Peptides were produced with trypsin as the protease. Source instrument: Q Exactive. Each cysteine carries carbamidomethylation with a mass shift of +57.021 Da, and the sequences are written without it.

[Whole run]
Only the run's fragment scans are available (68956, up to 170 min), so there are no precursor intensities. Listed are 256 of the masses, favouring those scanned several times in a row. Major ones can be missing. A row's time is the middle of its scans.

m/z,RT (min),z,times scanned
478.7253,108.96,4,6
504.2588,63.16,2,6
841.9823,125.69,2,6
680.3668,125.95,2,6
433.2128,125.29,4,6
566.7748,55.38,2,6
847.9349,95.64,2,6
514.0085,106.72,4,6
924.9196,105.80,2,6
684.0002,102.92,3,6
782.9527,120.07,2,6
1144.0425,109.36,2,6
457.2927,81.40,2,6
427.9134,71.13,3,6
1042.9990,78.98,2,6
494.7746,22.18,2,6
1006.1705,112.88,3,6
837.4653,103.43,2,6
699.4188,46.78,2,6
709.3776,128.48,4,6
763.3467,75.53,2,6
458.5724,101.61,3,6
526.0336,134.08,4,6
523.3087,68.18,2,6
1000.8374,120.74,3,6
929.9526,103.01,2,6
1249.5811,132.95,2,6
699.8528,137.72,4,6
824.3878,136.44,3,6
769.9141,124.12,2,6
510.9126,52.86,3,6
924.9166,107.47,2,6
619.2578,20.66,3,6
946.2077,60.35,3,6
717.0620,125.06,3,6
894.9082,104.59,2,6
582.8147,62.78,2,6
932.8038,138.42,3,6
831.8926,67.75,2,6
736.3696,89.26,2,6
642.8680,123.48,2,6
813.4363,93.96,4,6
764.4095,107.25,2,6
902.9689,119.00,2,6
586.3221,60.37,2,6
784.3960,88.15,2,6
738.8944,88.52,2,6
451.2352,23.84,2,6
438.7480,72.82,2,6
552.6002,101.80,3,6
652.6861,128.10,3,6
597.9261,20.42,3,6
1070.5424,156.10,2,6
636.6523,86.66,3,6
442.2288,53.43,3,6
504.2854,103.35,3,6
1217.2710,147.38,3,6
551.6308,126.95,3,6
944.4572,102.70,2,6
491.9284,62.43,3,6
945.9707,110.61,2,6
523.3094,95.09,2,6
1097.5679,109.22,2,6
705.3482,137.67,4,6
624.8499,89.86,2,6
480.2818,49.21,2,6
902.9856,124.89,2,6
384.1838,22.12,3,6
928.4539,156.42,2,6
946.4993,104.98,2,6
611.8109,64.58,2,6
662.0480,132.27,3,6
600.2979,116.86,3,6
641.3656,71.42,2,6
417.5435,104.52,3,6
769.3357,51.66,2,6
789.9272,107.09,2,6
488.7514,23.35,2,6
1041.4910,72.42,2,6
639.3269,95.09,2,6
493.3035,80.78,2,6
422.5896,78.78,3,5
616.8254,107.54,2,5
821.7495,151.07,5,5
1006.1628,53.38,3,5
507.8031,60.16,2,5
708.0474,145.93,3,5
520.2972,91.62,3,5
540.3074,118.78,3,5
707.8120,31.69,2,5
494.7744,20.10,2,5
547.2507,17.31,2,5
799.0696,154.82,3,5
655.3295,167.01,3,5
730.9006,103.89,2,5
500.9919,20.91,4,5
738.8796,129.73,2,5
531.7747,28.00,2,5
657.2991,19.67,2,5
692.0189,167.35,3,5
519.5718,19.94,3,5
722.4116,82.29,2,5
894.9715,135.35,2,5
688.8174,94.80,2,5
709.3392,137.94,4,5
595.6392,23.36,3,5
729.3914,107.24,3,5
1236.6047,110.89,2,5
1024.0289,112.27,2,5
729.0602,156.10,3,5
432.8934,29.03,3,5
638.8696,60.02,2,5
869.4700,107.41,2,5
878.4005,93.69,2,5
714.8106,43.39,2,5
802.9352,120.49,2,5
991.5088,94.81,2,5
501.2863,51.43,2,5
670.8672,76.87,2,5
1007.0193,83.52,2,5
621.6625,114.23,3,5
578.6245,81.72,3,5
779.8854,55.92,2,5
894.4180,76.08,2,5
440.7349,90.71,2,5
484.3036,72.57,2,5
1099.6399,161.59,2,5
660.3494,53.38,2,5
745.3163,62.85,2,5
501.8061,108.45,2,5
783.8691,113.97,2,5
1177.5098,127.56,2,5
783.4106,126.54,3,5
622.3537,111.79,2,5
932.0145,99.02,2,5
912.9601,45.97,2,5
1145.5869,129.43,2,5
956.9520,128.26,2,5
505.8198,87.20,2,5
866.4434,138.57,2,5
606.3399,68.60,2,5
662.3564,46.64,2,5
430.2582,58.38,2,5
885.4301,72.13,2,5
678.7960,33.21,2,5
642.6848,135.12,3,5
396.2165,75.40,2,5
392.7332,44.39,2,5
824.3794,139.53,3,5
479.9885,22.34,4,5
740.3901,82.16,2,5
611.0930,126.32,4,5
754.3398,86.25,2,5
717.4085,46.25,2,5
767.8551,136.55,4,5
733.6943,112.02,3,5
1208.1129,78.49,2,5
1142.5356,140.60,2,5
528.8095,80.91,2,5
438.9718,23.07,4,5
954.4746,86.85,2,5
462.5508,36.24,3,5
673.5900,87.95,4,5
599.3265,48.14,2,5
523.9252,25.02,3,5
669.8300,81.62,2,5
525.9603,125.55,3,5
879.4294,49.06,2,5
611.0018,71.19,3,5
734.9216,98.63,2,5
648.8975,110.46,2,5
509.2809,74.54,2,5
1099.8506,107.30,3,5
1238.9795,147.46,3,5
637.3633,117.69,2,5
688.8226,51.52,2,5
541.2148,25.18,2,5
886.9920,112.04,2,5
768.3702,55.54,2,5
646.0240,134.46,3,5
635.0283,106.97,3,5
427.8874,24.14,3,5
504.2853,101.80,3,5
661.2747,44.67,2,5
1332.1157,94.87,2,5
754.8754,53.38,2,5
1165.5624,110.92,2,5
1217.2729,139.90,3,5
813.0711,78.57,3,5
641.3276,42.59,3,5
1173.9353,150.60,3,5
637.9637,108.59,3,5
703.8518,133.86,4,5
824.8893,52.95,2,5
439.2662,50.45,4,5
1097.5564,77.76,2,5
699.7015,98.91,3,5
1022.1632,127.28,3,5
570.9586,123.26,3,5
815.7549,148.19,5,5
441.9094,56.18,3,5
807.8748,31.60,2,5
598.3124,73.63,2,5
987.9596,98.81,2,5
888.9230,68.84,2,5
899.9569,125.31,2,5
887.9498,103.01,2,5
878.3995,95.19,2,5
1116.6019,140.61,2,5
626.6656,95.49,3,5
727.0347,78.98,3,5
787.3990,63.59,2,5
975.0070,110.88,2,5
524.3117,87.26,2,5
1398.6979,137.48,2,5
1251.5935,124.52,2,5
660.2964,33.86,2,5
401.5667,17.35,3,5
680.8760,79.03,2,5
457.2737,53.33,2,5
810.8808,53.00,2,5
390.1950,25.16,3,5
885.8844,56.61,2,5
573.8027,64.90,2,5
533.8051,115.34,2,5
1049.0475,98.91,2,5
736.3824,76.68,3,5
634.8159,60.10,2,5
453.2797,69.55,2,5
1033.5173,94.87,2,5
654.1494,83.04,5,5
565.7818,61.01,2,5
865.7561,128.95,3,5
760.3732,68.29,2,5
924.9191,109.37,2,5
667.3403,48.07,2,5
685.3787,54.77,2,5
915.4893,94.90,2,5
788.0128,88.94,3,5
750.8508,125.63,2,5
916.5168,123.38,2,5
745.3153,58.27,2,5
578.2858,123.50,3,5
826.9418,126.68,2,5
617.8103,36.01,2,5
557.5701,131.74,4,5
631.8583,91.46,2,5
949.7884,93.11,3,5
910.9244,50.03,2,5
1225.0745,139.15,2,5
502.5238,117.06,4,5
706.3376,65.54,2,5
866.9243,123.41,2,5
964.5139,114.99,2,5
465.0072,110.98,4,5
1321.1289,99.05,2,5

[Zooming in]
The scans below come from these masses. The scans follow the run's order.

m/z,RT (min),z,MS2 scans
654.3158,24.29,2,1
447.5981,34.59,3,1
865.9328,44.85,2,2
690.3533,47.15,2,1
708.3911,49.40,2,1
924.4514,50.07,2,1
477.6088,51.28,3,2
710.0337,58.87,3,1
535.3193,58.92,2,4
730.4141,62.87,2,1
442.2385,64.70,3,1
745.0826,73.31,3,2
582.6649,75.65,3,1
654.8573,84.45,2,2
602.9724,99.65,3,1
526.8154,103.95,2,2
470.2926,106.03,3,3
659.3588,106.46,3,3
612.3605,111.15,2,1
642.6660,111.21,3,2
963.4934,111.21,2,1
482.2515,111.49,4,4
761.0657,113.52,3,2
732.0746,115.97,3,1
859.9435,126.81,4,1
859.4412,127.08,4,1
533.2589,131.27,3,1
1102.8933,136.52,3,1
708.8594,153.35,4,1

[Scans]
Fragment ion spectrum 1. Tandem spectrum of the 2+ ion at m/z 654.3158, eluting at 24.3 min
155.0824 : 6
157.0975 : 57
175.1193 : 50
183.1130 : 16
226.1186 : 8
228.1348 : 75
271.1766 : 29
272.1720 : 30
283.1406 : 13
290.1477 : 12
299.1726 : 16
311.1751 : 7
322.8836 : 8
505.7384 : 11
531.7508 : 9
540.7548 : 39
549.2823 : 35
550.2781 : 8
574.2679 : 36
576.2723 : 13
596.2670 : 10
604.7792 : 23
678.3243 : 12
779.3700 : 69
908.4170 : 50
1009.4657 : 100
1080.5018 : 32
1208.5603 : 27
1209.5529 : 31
Putative peptide: VGAATETEMKDR
Confidence in the match: fairly confident, 90%
Marked peaks: 157.0975 is b2 | 175.1193 is y1 | 228.1348 is b3 | 271.1766 is a4 | 290.1477 is y2 | 299.1726 is b4 | 531.7508 is y9-H2O 2+ | 540.7548 is y9 2+ | 549.2823 is y4 | 576.2723 is y10 2+ | 596.2670 is y11-NH3 2+ | 604.7792 is y11 2+ | 678.3243 is y5 | 779.3700 is y6 | 908.4170 is y7 | 1009.4657 is y8 | 1080.5018 is y9 | 1208.5603 is y11

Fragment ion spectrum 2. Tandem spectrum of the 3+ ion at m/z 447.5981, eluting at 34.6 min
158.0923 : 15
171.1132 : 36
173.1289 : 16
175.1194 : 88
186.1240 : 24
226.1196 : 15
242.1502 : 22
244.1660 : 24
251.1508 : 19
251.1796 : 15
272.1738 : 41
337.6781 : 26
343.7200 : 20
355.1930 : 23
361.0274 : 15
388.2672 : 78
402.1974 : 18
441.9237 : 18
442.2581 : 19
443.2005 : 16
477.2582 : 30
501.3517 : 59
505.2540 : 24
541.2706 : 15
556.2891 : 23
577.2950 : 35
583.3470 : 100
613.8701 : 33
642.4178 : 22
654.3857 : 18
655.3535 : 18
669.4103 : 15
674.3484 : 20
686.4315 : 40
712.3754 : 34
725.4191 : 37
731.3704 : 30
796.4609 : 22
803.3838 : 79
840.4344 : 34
Putative peptide: NGDRLVGQIAK[+14.0157]R
Confidence in the match: fairly confident, 90%
Marked peaks: 158.0923 is y1-NH3 | 175.1194 is y1 | 186.1240 is y3-NH3 2+ | 242.1502 is internal-QI | 251.1796 is y4 2+ | 343.7200 is y6 2+ | 388.2672 is y3 | 441.9237 is prec-NH3 3+ | 442.2581 is prec-NH3 3+ M+1 | 443.2005 is b4 | 477.2582 is b9 2+ | 501.3517 is y4 | 556.2891 is b5 | 613.8701 is y11 2+ | 655.3535 is b6 | 669.4103 is y6-NH3 | 686.4315 is y6 | 712.3754 is b7 | 840.4344 is b8

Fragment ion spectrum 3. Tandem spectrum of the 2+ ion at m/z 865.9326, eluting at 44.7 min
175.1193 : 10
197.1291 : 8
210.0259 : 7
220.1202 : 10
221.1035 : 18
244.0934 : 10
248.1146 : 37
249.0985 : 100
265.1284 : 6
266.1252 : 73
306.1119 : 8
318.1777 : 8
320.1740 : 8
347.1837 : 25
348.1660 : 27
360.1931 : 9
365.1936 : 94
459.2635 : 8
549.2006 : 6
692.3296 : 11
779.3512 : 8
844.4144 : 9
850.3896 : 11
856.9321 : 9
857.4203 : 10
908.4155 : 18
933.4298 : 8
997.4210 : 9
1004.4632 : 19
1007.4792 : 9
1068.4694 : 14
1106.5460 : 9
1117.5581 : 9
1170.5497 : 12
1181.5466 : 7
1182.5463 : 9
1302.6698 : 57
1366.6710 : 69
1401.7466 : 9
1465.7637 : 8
Putative peptide: QHVPVYVSEQM[+15.9949]VGNK
Confidence in the match: confident, 99%
Marked peaks: 197.1291 is internal-VP | 248.1146 is b2-H2O | 249.0985 is b2-NH3 | 266.1252 is b2 | 318.1777 is y3 | 347.1837 is b3-H2O | 348.1660 is b3-NH3 | 360.1931 is internal-PVY | 365.1936 is b3 | 459.2635 is internal-VPVY | 844.4144 is y8-CH4SO | 856.9321 is prec-H2O 2+ | 857.4203 is prec-NH3 2+ | 908.4155 is y8 | 1007.4792 is y9 | 1106.5460 is y10-CH4SO | 1170.5497 is y10 | 1302.6698 is y12-CH4SO | 1366.6710 is y12 | 1401.7466 is y13-CH4SO

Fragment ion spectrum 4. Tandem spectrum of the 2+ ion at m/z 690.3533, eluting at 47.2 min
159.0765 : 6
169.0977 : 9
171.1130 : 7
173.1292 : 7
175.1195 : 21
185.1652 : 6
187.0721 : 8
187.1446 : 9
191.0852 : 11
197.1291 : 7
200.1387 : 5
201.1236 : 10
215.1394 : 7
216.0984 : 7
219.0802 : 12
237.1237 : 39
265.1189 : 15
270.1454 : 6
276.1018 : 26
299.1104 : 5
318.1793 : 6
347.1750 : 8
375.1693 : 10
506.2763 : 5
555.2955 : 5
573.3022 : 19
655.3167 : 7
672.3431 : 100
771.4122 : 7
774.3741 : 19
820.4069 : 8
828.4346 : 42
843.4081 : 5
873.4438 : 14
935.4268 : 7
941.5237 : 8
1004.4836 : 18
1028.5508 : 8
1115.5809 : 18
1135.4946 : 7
Putative peptide: TYSSLGVPASGNAR
Confidence in the match: confident, 99%
Marked peaks: 159.0765 is internal-AS | 169.0977 is internal-PA | 171.1130 is internal-LG | 173.1292 is internal-SL-CO | 175.1195 is y1 | 197.1291 is internal-VP | 201.1236 is internal-SL | 216.0984 is internal-ASG | 237.1237 is a2 | 265.1189 is b2 | 655.3167 is y7-NH3 | 672.3431 is y7 | 771.4122 is y8 | 828.4346 is y9 | 941.5237 is y10 | 1028.5508 is y11 | 1115.5809 is y12

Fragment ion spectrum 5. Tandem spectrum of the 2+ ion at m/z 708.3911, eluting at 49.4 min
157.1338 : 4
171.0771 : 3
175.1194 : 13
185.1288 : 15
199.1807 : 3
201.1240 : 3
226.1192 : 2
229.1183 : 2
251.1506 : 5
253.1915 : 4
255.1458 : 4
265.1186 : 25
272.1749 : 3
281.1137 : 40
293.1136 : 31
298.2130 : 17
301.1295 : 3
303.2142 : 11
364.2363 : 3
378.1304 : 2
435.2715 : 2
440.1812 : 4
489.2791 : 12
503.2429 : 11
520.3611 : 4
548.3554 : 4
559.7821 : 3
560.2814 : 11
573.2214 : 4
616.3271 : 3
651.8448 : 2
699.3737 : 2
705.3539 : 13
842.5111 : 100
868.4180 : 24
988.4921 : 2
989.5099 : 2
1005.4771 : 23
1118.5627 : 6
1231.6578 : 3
Putative peptide: IALLHYTDGEKR
Confidence in the match: confident, 99%
Marked peaks: 157.1338 is a2 | 175.1194 is y1 | 185.1288 is b2 | 298.2130 is b3 | 303.2142 is y2 | 364.2363 is internal-LLH | 435.2715 is internal-ALLH | 489.2791 is y4 | 503.2429 is y8 2+ | 520.3611 is a5 | 548.3554 is b5 | 559.7821 is y9 2+ | 616.3271 is y10 2+ | 651.8448 is y11 2+ | 705.3539 is y6 | 868.4180 is y7 | 1005.4771 is y8 | 1118.5627 is y9

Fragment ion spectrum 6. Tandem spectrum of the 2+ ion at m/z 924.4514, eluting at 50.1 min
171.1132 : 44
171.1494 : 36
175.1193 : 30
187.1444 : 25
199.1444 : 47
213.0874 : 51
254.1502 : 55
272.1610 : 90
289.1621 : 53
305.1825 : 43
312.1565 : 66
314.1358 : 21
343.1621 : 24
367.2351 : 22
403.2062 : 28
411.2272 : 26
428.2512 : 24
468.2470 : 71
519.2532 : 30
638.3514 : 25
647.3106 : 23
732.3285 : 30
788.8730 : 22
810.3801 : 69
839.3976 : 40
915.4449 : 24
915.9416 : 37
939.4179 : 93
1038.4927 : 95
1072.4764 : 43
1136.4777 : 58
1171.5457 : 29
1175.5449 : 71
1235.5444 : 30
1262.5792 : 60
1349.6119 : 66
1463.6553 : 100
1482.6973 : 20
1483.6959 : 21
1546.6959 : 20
Putative peptide: no confident match

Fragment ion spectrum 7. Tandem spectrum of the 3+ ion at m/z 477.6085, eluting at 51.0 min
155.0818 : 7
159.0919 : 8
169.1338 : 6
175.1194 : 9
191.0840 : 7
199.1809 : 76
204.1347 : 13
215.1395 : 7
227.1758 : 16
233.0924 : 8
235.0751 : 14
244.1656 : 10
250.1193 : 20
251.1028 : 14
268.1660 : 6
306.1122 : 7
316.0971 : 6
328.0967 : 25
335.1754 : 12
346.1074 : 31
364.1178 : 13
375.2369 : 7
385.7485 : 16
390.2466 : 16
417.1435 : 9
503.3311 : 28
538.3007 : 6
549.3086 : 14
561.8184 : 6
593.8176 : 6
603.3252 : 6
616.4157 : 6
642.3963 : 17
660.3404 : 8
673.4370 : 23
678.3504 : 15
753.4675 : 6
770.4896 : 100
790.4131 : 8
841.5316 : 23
Putative peptide: LIESM[+15.9949]APGIISRK
Confidence in the match: confident, 99%
Marked peaks: 155.0818 is internal-PG | 199.1809 is a2 | 227.1758 is b2 | 235.0751 is internal-SM[+15.9949] | 268.1660 is internal-PGI | 306.1122 is internal-SM[+15.9949]A | 346.1074 is internal-ESM[+15.9949]-H2O | 364.1178 is internal-ESM[+15.9949] | 385.7485 is y7 2+ | 390.2466 is y3 | 503.3311 is y4 | 538.3007 is y10 2+ | 593.8176 is y11-H2O 2+ | 616.4157 is y5 | 673.4370 is y6 | 753.4675 is y7-NH3 | 770.4896 is y7 | 841.5316 is y8

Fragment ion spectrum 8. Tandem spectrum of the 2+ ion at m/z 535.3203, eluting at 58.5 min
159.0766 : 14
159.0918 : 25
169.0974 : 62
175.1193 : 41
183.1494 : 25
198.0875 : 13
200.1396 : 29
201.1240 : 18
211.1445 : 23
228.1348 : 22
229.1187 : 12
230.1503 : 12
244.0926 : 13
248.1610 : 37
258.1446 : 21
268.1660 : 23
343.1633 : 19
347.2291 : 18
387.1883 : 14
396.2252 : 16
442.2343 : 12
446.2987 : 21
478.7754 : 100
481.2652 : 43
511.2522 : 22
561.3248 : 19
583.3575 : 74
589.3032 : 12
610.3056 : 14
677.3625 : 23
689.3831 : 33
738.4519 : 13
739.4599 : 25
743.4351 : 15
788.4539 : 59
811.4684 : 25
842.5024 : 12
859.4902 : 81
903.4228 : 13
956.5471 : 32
Putative peptide: IPAVQDVVTK
Confidence in the match: confident, 99%
Marked peaks: 169.0974 is internal-PA | 183.1494 is a2 | 200.1396 is internal-VQ-CO | 201.1240 is internal-VT | 211.1445 is b2 | 228.1348 is internal-VQ | 230.1503 is y2-H2O | 244.0926 is internal-QD | 248.1610 is y2 | 268.1660 is internal-PAV | 343.1633 is internal-VQD | 347.2291 is y3 | 396.2252 is internal-PAVQ | 446.2987 is y4 | 478.7754 is y9 2+ | 511.2522 is internal-PAVQD | 561.3248 is y5 | 689.3831 is y6 | 788.4539 is y7 | 859.4902 is y8 | 956.5471 is y9

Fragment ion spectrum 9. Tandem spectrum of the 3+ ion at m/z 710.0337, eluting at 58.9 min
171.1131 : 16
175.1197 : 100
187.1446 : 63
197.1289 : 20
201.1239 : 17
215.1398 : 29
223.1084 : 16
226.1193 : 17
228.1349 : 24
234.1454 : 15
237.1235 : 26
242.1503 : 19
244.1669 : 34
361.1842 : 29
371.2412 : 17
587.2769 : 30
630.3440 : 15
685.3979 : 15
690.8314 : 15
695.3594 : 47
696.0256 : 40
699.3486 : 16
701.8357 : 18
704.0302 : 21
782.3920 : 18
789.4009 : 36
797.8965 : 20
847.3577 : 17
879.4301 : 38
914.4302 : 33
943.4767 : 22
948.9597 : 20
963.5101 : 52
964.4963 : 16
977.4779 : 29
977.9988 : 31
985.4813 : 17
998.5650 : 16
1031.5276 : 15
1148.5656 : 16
Putative peptide: TIRYTIQSYASTRPEGER
Confidence in the match: fairly confident, 90%
Marked peaks: 175.1197 is y1 | 187.1446 is a2 | 197.1289 is b2-H2O | 215.1398 is b2 | 242.1503 is internal-IQ | 361.1842 is y3 | 371.2412 is b3 | 587.2769 is y5 | 690.8314 is y12 2+ | 704.0302 is prec-H2O 3+ | 797.8965 is y14 2+ | 879.4301 is y15 2+ | 914.4302 is y8-NH3 | 948.9597 is y16-NH3 2+ | 985.4813 is y9-NH3

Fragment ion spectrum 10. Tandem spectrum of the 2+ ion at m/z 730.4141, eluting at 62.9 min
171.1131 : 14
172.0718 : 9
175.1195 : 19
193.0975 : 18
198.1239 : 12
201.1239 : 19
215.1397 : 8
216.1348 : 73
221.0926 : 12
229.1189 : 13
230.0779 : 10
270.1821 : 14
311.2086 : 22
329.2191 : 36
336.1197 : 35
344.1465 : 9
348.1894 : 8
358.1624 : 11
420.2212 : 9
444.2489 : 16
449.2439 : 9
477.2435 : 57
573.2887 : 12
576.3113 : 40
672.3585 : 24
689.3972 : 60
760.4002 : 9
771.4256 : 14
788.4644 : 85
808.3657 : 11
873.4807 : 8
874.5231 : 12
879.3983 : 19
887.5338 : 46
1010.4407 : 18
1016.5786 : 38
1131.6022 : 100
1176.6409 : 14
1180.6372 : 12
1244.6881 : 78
Putative peptide: SKIDEVVLVGGSTR
Confidence in the match: confident, 99%
Marked peaks: 175.1195 is y1 | 198.1239 is b2-H2O | 201.1239 is internal-ID-CO | 216.1348 is b2 | 229.1189 is internal-ID | 270.1821 is internal-LVG | 311.2086 is b3-H2O | 329.2191 is b3 | 344.1465 is internal-DEV | 358.1624 is internal-IDE | 420.2212 is y4 | 444.2489 is b4 | 477.2435 is y5 | 573.2887 is b5 | 576.3113 is y6 | 672.3585 is b6 | 689.3972 is y7 | 771.4256 is b7 | 788.4644 is y8 | 887.5338 is y9 | 1016.5786 is y10 | 1131.6022 is y11 | 1244.6881 is y12

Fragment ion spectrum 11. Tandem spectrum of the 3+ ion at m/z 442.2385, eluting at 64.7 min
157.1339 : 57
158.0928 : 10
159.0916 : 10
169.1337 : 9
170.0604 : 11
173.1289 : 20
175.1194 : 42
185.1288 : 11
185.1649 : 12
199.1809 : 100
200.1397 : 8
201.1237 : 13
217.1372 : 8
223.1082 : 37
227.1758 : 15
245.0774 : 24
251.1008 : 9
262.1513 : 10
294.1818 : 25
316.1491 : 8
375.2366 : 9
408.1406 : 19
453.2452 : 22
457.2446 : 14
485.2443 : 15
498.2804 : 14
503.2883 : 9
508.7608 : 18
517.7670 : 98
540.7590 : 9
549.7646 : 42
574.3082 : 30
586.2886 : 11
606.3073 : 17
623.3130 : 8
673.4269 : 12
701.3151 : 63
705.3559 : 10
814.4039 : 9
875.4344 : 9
Putative peptide: LIESMAP[+15.9949]GIISR plus a sodium ion in place of a proton (+21.982 Da), site not determined
Confidence in the match: doubtful, 25%
Could also be: LIESM[+15.9949]APGIISR with a sodium ion in place of a proton (+21.982 Da); the site is not settled, doubtful, 15%
The peaks do not settle the modification site.
Marked peaks, taking the likeliest candidate: 158.0928 is y1-NH3 | 175.1194 is y1 | 199.1809 is a2 | 227.1758 is b2 | 262.1513 is y2 | 375.2366 is y3 | 540.7590 is y10-H2O 2+ | 549.7646 is y10 2+ | 606.3073 is y11 2+

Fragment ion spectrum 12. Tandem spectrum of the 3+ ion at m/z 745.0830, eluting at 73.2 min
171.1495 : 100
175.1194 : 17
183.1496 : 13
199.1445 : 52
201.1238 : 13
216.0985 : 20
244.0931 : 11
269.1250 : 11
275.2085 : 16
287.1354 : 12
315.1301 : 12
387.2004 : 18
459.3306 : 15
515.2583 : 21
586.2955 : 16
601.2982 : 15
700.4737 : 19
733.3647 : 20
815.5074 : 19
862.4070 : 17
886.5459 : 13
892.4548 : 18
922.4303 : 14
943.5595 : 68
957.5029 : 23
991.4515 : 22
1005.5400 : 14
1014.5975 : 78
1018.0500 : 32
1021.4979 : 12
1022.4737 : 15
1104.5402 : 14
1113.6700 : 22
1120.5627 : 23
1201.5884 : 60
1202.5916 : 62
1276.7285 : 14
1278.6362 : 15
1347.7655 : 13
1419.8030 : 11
Putative peptide: VVTNADSKAAYVAGADLQALKK
Confidence in the match: confident, 99%
Marked peaks: 171.1495 is a2 | 199.1445 is b2 | 201.1238 is internal-VT | 216.0985 is internal-TN | 244.0931 is internal-GAD | 269.1250 is internal-TNA-H2O | 275.2085 is y2 | 287.1354 is internal-TNA | 315.1301 is internal-AGAD | 459.3306 is y4 | 700.4737 is y6 | 815.5074 is y7 | 886.5459 is y8 | 943.5595 is y9 | 957.5029 is b10 | 1014.5975 is y10 | 1018.0500 is y20 2+ | 1113.6700 is y11 | 1120.5627 is b11 | 1276.7285 is y12 | 1347.7655 is y13

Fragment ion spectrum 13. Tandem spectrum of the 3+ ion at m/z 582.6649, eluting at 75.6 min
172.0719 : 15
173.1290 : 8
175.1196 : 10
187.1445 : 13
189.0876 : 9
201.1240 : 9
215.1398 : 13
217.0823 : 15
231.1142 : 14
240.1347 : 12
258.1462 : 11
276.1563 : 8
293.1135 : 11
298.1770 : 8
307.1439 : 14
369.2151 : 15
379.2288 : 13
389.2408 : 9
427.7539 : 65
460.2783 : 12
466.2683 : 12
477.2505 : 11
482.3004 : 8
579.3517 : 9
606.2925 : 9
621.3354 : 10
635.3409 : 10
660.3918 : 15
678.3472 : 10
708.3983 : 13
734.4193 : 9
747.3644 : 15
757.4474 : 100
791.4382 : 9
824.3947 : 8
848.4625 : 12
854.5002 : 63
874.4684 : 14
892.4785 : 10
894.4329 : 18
Putative peptide: LTKYEVGTPP[+15.9949]ALALEK
Confidence in the match: tentative, 50%
Marked peaks: 187.1445 is a2 | 215.1398 is b2 | 258.1462 is y2-H2O | 276.1563 is y2 | 293.1135 is internal-YE | 298.1770 is internal-P[+15.9949]AL | 369.2151 is internal-P[+15.9949]ALA | 379.2288 is y7 2+ | 389.2408 is y3 | 427.7539 is y8 2+ | 460.2783 is y4 | 466.2683 is internal-PP[+15.9949]ALA | 482.3004 is internal-P[+15.9949]ALAL | 579.3517 is internal-PP[+15.9949]ALAL | 635.3409 is b5 | 757.4474 is y7 | 791.4382 is b7 | 854.5002 is y8 | 874.4684 is b8-H2O | 892.4785 is b8

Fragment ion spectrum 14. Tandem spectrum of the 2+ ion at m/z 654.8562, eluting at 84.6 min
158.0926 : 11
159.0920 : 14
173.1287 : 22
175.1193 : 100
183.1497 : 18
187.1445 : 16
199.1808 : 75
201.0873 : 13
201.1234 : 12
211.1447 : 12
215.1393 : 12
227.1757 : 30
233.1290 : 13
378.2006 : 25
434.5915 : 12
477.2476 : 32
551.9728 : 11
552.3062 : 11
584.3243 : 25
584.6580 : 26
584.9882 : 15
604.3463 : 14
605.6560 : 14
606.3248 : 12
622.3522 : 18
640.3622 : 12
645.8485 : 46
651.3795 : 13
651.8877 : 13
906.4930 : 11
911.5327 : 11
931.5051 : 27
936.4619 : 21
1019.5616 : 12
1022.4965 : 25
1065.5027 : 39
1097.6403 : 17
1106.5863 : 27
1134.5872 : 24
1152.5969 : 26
Putative peptide: no reliable match

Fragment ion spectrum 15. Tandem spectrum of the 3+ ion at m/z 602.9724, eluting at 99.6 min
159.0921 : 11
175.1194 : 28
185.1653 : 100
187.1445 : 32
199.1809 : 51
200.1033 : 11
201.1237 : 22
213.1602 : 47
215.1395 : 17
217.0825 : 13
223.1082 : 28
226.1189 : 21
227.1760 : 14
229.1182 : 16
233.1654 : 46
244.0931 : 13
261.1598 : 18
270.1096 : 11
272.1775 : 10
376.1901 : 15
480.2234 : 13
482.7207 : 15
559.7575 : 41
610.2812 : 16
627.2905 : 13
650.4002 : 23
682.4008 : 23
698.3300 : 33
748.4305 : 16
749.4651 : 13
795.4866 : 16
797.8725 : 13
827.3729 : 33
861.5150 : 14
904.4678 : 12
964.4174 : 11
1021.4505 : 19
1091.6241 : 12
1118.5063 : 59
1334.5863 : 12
Putative peptide: LVFLDTPGHEAFSSMR
Confidence in the match: confident, 99%
Marked peaks: 175.1194 is y1 | 185.1653 is a2 | 201.1237 is internal-LD-CO | 213.1602 is b2 | 217.0825 is internal-DT | 229.1182 is internal-LD | 233.1654 is internal-FL-CO | 261.1598 is internal-FL | 376.1901 is internal-FLD | 480.2234 is y4 | 482.7207 is y8 2+ | 559.7575 is y10 2+ | 610.2812 is y11 2+ | 627.2905 is y5 | 698.3300 is y6 | 797.8725 is y14 2+ | 827.3729 is y7 | 1021.4505 is y9 | 1118.5063 is y10 | 1334.5863 is y12

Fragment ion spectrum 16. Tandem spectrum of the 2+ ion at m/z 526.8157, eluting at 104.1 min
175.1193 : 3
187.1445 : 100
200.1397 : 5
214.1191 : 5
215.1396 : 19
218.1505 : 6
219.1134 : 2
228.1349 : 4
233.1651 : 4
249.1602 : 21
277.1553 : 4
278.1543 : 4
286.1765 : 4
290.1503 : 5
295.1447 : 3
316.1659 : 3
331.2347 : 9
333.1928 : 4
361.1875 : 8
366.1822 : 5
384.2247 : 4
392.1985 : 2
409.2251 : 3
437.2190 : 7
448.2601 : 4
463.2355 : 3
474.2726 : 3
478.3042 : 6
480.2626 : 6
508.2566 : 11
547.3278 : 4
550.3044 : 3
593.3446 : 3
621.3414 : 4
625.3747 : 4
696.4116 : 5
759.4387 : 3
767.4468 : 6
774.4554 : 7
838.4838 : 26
Putative peptide: TIAAAFFIAK
Confidence in the match: confident, 99%
Marked peaks: 187.1445 is a2 | 200.1397 is y2-H2O | 214.1191 is internal-AAA | 215.1396 is b2 | 218.1505 is y2 | 219.1134 is internal-AF | 286.1765 is b3 | 290.1503 is internal-AAF | 295.1447 is internal-FF | 331.2347 is y3 | 361.1875 is internal-AAAF | 366.1822 is internal-AFF | 384.2247 is y7 2+ | 437.2190 is internal-AAFF | 478.3042 is y4 | 625.3747 is y5 | 696.4116 is y6 | 767.4468 is y7 | 838.4838 is y8

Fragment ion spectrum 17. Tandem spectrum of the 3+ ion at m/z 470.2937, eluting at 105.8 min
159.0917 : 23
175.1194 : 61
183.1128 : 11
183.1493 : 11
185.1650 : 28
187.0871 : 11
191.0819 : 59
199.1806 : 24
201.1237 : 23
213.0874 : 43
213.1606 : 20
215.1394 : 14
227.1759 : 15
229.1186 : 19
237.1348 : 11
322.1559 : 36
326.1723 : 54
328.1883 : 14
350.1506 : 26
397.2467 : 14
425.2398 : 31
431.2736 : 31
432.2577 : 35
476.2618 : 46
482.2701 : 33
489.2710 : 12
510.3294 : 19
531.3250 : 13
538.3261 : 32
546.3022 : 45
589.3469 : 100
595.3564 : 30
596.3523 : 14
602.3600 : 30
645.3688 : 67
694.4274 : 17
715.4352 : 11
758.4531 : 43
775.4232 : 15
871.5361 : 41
Putative peptide: LPDLVLIVDQKR
Confidence in the match: confident, 99%
Marked peaks: 175.1194 is y1 | 183.1493 is a2 | 326.1723 is b3 | 328.1883 is internal-DLV | 425.2398 is internal-PDLV | 431.2736 is y3 | 510.3294 is a5 | 538.3261 is b5 | 546.3022 is y4 | 645.3688 is y5 | 758.4531 is y6 | 871.5361 is y7

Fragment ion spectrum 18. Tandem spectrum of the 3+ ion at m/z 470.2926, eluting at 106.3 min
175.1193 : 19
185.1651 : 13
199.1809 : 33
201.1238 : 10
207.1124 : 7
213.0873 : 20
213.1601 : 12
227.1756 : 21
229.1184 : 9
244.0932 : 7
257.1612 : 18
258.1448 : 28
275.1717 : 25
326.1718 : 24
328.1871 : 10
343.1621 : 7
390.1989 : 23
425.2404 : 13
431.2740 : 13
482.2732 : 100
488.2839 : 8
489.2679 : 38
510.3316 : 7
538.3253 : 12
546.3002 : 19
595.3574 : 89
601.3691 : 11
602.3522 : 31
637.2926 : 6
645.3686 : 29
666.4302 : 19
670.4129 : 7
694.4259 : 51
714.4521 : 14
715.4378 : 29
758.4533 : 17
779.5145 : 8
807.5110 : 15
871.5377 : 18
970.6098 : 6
Putative peptide: RLPDLVLIVDQK
Confidence in the match: fairly confident, 90%
Marked peaks: 175.1193 is b3-H2O 2+ | 185.1651 is internal-LV-CO | 199.1809 is internal-LI-CO | 201.1238 is internal-DL-CO | 213.0873 is internal-PD | 213.1601 is internal-LV | 227.1756 is internal-LI | 229.1184 is internal-DL | 244.0932 is internal-DQ | 257.1612 is y2-H2O | 258.1448 is y2-NH3 | 275.1717 is y2 | 326.1718 is internal-LPD | 328.1871 is internal-DLV | 343.1621 is internal-VDQ | 390.1989 is y3 | 425.2404 is internal-PDLV | 482.2732 is b4 | 489.2679 is y4 | 510.3316 is b9 2+ | 538.3253 is internal-PDLVL | 595.3574 is b5 | 602.3522 is y5 | 666.4302 is a6 | 694.4259 is b6 | 715.4378 is y6 | 779.5145 is a7 | 807.5110 is b7

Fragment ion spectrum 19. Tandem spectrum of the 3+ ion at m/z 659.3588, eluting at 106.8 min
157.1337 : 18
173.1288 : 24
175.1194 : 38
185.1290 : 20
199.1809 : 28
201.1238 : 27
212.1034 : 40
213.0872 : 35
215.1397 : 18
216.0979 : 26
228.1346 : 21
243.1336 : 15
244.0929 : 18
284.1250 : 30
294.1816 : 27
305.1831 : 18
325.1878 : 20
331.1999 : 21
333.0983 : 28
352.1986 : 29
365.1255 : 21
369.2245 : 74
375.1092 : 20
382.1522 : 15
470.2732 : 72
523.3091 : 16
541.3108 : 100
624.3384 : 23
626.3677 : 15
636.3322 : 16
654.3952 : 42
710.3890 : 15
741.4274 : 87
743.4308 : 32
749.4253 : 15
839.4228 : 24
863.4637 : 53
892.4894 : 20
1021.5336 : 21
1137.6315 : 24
Putative peptide: TNPNLGLEPDALSLATPPR
Confidence in the match: confident, 99%
Marked peaks: 157.1337 is internal-AL-CO | 173.1288 is internal-LS-CO | 175.1194 is y1 | 185.1290 is internal-AL | 201.1238 is internal-LS | 212.1034 is internal-NP | 213.0872 is internal-PD | 215.1397 is internal-LE-CO | 216.0979 is b2 | 228.1346 is internal-NL | 243.1336 is internal-LE | 284.1250 is internal-PDA | 325.1878 is internal-PNL | 352.1986 is y3-NH3 | 369.2245 is y3 | 470.2732 is y4 | 541.3108 is y5 | 624.3384 is internal-PNLGLE | 654.3952 is y6 | 710.3890 is b7 | 741.4274 is y7 | 839.4228 is b8 | 1137.6315 is y11

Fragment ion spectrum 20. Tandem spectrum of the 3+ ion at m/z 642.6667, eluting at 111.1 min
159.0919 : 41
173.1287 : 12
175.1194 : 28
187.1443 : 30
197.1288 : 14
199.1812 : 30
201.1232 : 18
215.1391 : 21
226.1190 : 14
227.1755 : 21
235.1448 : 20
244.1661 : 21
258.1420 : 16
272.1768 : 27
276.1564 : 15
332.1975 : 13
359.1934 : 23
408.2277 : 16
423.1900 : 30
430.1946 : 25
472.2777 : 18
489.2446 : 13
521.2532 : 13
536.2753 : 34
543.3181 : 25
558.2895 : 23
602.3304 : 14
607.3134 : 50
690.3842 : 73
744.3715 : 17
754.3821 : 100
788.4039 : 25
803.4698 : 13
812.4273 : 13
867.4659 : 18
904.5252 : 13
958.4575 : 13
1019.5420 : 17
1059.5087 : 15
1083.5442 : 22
Putative peptide: KGDD[+14.0157]KWVDTIFSLMEK
Confidence in the match: doubtful, 30%
Could also be: KGD[+14.0157]DKWVDTIFSLMEK, doubtful, 30%; K[+14.0157]GDDKWVDTIFSLMEK, doubtful, 25%
The peaks do not settle the modification site.
Marked peaks, taking the likeliest candidate: 159.0919 is immonium W | 258.1420 is y2-H2O | 276.1564 is y2 | 430.1946 is b4 | 521.2532 is b9-H2O 2+ | 558.2895 is b5 | 607.3134 is y5 | 744.3715 is b6 | 754.3821 is y6 | 867.4659 is y7 | 958.4575 is b8 | 1059.5087 is b9 | 1083.5442 is y9

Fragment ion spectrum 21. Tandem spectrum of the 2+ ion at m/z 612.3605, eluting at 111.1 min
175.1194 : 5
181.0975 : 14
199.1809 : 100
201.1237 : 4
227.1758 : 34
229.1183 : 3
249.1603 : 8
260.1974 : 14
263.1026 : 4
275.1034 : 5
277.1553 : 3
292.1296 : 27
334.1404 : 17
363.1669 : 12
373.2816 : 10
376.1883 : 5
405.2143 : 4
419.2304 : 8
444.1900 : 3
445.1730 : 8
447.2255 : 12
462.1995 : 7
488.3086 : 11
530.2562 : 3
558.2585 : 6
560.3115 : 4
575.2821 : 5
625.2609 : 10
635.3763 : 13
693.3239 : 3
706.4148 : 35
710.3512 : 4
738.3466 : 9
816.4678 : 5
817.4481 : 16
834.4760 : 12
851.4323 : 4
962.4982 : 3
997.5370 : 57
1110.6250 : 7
Putative peptide: IIYQAFDIIK
Confidence in the match: confident, 99%
Marked peaks: 199.1809 is a2 | 201.1237 is internal-DI-CO | 227.1758 is b2 | 229.1183 is internal-DI | 249.1603 is internal-IY-CO | 260.1974 is y2 | 263.1026 is internal-FD | 277.1553 is internal-IY | 292.1296 is internal-YQ | 334.1404 is internal-AFD | 363.1669 is internal-YQA | 373.2816 is y3 | 376.1883 is internal-FDI | 405.2143 is internal-IYQ | 447.2255 is internal-AFDI | 462.1995 is internal-QAFD | 488.3086 is y4 | 635.3763 is y5 | 706.4148 is y6 | 816.4678 is y7-H2O | 817.4481 is y7-NH3 | 834.4760 is y7 | 851.4323 is b7 | 997.5370 is y8 | 1110.6250 is y9

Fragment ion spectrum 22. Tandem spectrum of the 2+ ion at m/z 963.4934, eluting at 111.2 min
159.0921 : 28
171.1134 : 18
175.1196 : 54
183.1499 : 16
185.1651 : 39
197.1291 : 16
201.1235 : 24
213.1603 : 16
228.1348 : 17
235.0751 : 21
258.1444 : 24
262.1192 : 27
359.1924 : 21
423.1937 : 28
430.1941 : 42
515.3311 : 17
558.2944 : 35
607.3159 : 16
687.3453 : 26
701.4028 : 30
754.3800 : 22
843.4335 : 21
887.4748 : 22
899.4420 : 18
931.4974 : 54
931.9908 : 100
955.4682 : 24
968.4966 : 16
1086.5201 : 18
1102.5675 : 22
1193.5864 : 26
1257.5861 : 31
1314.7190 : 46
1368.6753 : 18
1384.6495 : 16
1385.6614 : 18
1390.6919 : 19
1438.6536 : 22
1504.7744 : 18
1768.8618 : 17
Putative peptide: KGDD[+14.0157]KWVDTIFSLMEK
Confidence in the match: doubtful, 20%
Could also be: KGD[+14.0157]DKWVDTIFSLMEK, doubtful, 20%
The peaks do not settle the modification site.
Marked peaks, taking the likeliest candidate: 159.0921 is immonium W | 258.1444 is y2-H2O | 430.1941 is b4 | 558.2944 is b5 | 607.3159 is y5 | 754.3800 is y6 | 843.4335 is b7 | 899.4420 is y15 2+ | 968.4966 is y8 | 1368.6753 is y11

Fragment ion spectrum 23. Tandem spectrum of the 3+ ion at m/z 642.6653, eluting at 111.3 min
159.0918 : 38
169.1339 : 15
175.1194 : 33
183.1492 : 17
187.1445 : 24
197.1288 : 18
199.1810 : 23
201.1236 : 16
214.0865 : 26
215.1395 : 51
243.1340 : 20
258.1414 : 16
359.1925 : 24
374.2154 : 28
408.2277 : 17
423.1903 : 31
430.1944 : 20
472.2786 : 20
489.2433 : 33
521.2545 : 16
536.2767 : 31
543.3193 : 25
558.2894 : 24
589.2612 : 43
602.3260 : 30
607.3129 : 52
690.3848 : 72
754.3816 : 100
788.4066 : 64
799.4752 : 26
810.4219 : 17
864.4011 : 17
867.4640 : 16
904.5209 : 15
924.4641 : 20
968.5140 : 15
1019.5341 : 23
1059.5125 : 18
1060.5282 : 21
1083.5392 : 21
Putative peptide: unknown

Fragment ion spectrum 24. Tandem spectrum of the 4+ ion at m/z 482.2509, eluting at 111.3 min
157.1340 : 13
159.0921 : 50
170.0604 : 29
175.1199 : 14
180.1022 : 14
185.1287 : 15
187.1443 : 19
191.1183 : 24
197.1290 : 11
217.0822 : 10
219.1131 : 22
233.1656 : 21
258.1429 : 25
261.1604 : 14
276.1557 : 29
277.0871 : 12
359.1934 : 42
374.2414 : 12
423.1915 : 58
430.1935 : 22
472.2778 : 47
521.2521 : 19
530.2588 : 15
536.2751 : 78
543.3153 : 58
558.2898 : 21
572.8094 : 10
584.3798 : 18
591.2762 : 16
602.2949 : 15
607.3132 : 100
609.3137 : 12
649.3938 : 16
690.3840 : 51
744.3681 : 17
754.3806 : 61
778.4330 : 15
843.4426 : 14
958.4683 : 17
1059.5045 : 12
Putative peptide: not identified

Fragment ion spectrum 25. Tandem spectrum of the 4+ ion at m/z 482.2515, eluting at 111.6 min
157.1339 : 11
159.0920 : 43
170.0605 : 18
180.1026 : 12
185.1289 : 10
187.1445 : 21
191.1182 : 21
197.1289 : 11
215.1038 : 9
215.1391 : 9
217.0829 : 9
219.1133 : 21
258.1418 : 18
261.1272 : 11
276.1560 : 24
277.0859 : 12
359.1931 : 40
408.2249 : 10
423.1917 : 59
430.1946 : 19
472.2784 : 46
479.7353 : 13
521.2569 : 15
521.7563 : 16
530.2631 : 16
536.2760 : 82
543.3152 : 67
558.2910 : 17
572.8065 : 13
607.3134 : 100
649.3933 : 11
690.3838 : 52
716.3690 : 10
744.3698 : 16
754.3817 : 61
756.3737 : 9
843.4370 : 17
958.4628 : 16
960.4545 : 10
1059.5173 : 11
Putative peptide: unassigned

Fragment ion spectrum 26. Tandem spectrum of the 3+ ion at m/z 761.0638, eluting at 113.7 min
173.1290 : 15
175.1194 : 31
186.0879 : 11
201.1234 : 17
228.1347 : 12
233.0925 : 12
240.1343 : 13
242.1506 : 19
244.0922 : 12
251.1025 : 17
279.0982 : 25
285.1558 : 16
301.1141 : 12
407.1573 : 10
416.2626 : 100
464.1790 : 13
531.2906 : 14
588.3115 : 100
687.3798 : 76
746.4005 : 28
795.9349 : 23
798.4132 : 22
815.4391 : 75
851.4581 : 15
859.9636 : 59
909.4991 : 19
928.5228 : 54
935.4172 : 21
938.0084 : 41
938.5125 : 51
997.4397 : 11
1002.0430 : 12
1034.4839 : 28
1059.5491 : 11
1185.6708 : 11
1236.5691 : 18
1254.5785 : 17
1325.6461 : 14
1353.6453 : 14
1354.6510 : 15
Putative peptide: no reliable match

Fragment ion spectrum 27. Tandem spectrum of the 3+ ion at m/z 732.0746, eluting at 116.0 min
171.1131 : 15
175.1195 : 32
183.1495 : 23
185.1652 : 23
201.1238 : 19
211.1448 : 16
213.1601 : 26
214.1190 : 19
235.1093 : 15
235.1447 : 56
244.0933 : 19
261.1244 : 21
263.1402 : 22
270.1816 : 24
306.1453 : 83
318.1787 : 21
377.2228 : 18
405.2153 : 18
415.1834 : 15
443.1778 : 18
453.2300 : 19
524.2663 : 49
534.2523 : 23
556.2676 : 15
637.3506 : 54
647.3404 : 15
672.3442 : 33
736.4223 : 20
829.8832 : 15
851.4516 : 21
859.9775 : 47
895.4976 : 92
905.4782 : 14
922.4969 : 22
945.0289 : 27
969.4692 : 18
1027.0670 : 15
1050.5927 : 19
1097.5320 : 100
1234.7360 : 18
Putative peptide: AAYVAGADLQALKKFISEGNK
Confidence in the match: fairly confident, 90%
Marked peaks: 244.0933 is internal-GAD | 306.1453 is b3 | 318.1787 is y3 | 405.2153 is b4 | 534.2523 is y5 | 647.3404 is y6 | 851.4516 is y16-NH3 2+ | 859.9775 is y16 2+ | 895.4976 is y17 2+ | 905.4782 is y8-NH3 | 922.4969 is y8 | 945.0289 is y18 2+ | 1050.5927 is y9 | 1234.7360 is y11

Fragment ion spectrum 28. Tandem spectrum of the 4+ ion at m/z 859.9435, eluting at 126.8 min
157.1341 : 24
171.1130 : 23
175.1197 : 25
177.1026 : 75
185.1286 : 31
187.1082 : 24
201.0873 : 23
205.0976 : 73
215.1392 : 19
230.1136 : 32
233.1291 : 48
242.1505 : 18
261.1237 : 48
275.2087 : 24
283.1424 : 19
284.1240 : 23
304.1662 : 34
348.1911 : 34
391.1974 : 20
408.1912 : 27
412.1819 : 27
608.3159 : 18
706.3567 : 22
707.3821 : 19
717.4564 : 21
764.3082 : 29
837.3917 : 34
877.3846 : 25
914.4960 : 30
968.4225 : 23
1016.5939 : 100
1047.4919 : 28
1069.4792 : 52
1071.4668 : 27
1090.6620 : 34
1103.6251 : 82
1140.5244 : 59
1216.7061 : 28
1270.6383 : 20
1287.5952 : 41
Putative peptide: GFVSPYFVTDTDRM[+15.9949]EVLQENPYILITDKK with an M+2 precursor
Confidence in the match: tentative, 50%
Could also be: GFVSP[+15.9949]YFVTDTDRMEVLQENPYILITDKK with an M+2 precursor, doubtful, 5%
The peaks do not settle the modification site.
Marked peaks, taking the likeliest candidate: 177.1026 is a2 | 187.1082 is y3-NH3 2+ | 205.0976 is b2 | 275.2087 is y2 | 304.1662 is b3 | 348.1911 is internal-FVT | 391.1974 is b4 | 408.1912 is internal-PYF | 717.4564 is y6 | 1090.6620 is y9

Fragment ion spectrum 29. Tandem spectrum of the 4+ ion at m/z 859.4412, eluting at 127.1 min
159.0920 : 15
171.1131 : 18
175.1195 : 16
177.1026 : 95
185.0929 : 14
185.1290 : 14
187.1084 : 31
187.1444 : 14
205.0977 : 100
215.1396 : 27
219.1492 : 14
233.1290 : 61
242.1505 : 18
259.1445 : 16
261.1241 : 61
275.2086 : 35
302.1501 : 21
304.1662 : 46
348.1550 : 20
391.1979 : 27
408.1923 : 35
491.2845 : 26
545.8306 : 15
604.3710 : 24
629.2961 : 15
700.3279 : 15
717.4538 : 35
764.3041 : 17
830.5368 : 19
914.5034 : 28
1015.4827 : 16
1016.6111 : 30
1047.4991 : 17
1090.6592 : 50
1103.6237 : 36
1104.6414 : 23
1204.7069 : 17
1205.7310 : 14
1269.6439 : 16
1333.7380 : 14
Putative peptide: GFVSPYFVTDTDRM[+15.9949]EVLQENPYILITDKK
Confidence in the match: fairly confident, 90%
Marked peaks: 177.1026 is a2 | 185.0929 is internal-SP | 187.1084 is y3-NH3 2+ | 187.1444 is internal-IT-CO | 205.0977 is b2 | 215.1396 is internal-IT | 233.1290 is internal-PY-CO | 242.1505 is internal-LQ | 261.1241 is internal-PY | 275.2086 is y2 | 304.1662 is b3 | 348.1550 is internal-SPY | 391.1979 is b4 | 408.1923 is internal-PYF | 491.2845 is y4 | 545.8306 is y9 2+ | 604.3710 is y5 | 717.4538 is y6 | 830.5368 is y7 | 1090.6592 is y9 | 1204.7069 is y10 | 1269.6439 is y21 2+ | 1333.7380 is y11

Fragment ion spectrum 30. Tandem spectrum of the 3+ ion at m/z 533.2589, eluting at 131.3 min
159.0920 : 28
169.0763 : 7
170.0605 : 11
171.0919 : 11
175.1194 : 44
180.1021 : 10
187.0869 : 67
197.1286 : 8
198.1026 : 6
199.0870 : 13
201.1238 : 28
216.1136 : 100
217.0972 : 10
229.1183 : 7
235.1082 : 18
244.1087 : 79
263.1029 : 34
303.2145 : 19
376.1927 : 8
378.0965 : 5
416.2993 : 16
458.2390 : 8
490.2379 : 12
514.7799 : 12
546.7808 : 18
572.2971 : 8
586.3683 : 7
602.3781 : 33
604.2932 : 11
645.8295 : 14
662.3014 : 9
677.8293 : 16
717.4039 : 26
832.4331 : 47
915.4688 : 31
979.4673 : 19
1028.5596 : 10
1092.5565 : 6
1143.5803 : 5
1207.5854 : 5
Putative peptide: GWFDLM[+15.9949]DDWLKR
Confidence in the match: confident, 99%
Marked peaks: 159.0920 is immonium W | 175.1194 is y1 | 201.1238 is internal-DL-CO | 216.1136 is a2 | 229.1183 is internal-DL | 235.1082 is internal-FD-CO | 244.1087 is b2 | 263.1029 is internal-FD | 303.2145 is y2 | 378.0965 is internal-M[+15.9949]DD | 416.2993 is y3 | 458.2390 is y7-CH4SO 2+ | 490.2379 is y7 2+ | 514.7799 is y8-CH4SO 2+ | 546.7808 is y8 2+ | 572.2971 is y9-CH4SO 2+ | 602.3781 is y4 | 604.2932 is y9 2+ | 645.8295 is y10-CH4SO 2+ | 677.8293 is y10 2+ | 717.4039 is y5 | 832.4331 is y6 | 915.4688 is y7-CH4SO | 979.4673 is y7 | 1028.5596 is y8-CH4SO | 1092.5565 is y8 | 1143.5803 is y9-CH4SO | 1207.5854 is y9

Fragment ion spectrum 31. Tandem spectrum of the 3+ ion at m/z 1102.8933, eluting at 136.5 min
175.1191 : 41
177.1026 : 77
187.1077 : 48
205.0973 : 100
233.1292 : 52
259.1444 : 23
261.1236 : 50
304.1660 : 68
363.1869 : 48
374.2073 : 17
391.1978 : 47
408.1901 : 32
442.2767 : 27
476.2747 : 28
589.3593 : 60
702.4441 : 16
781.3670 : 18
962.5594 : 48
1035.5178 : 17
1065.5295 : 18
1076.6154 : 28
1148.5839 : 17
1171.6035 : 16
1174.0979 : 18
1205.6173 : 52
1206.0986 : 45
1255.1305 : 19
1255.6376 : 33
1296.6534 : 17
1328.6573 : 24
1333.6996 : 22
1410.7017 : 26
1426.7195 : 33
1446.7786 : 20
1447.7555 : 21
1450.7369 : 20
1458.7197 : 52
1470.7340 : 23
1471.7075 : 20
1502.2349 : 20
Relative to scan 29, the neutral mass is about 128.08 Da lighter. Recurring here: scan 29's b2, b3 and b4. Shifted by that mass: that scan's y7 to 702.4441 (y6 here), y9 to 962.5594 (y8 here), y10 to 1076.6154 (y9 here).
Putative peptide: GFVSPYFVTDTDRM[+15.9949]EVLQENPYILITDK
Confidence in the match: confident, 99%
Marked peaks: 177.1026 is a2 | 187.1077 is internal-VS | 205.0973 is b2 | 233.1292 is internal-PY-CO | 261.1236 is internal-PY | 304.1660 is b3 | 363.1869 is y3 | 374.2073 is internal-PYI | 391.1978 is b4 | 408.1901 is internal-PYF | 476.2747 is y4 | 589.3593 is y5 | 702.4441 is y6 | 962.5594 is y8 | 1076.6154 is y9 | 1255.1305 is y21 2+ | 1255.6376 is y21 2+ M+1 | 1328.6573 is y22 2+ | 1333.6996 is y11 | 1426.7195 is y24-CH4SO 2+ | 1446.7786 is y12 | 1458.7197 is y24 2+ | 1502.2349 is y25 2+

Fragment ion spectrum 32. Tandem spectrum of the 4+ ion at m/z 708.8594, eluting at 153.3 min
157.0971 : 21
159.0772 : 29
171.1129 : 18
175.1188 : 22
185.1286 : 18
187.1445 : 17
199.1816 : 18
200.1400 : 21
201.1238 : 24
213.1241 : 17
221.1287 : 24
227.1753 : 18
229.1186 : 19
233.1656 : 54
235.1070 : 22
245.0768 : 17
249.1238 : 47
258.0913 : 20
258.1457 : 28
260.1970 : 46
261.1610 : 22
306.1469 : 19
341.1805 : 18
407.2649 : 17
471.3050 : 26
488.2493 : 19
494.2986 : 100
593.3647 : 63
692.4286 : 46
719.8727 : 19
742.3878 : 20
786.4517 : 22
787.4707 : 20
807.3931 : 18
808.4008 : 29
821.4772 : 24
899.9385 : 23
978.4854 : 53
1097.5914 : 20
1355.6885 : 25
Putative peptide: TGVTFSDVAGVDEAKEEFEEVVSFLK
Confidence in the match: confident, 99%
Marked peaks: 157.0971 is internal-GV | 159.0772 is b2 | 171.1129 is internal-VA | 200.1400 is internal-AK | 201.1238 is internal-VT | 221.1287 is internal-TF-CO | 229.1186 is internal-EV | 233.1656 is internal-FL-CO | 235.1070 is internal-FS | 245.0768 is internal-DE | 249.1238 is internal-TF | 258.1457 is b3 | 260.1970 is y2 | 261.1610 is internal-FL | 341.1805 is b4-H2O | 407.2649 is y3 | 488.2493 is b5-H2O | 494.2986 is y4 | 593.3647 is y5 | 692.4286 is y6 | 742.3878 is y12 2+ | 807.3931 is b8 | 821.4772 is y7 | 899.9385 is y15 2+ | 1097.5914 is y9 | 1355.6885 is y11

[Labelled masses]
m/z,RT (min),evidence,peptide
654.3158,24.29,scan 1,VGAATETEMKDR
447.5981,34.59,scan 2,NGDRLVGQIAK[+14.0157]R
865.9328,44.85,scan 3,QHVPVYVSEQM[+15.9949]VGNK
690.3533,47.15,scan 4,TYSSLGVPASGNAR
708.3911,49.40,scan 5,IALLHYTDGEKR
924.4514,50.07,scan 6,unassigned
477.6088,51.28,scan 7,LIESM[+15.9949]APGIISRK
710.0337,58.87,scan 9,TIRYTIQSYASTRPEGER
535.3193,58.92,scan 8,IPAVQDVVTK
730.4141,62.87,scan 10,SKIDEVVLVGGSTR
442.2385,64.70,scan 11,LIESMAP[+15.9949]GIISR + a sodium ion in place of a proton (+21.982 Da) (site open) (only a guess)
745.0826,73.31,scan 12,VVTNADSKAAYVAGADLQALKK
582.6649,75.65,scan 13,LTKYEVGTPP[+15.9949]ALALEK (uncertain)
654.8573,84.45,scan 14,unassigned
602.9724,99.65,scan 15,LVFLDTPGHEAFSSMR
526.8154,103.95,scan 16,TIAAAFFIAK
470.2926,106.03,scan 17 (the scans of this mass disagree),LPDLVLIVDQKR
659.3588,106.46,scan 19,TNPNLGLEPDALSLATPPR
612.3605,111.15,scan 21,IIYQAFDIIK
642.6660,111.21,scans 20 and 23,KGDD[+14.0157]KWVDTIFSLMEK (site uncertain)
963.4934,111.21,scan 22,KGDD[+14.0157]KWVDTIFSLMEK (only a guess)
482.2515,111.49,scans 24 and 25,unassigned
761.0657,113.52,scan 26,unassigned
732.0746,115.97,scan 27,AAYVAGADLQALKKFISEGNK
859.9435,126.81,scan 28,GFVSPYFVTDTDRM[+15.9949]EVLQENPYILITDKK with an M+2 precursor (only a guess)
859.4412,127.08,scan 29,GFVSPYFVTDTDRM[+15.9949]EVLQENPYILITDKK
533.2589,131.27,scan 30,GWFDLM[+15.9949]DDWLKR
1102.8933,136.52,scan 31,GFVSPYFVTDTDRM[+15.9949]EVLQENPYILITDK
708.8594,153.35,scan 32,TGVTFSDVAGVDEAKEEFEEVVSFLK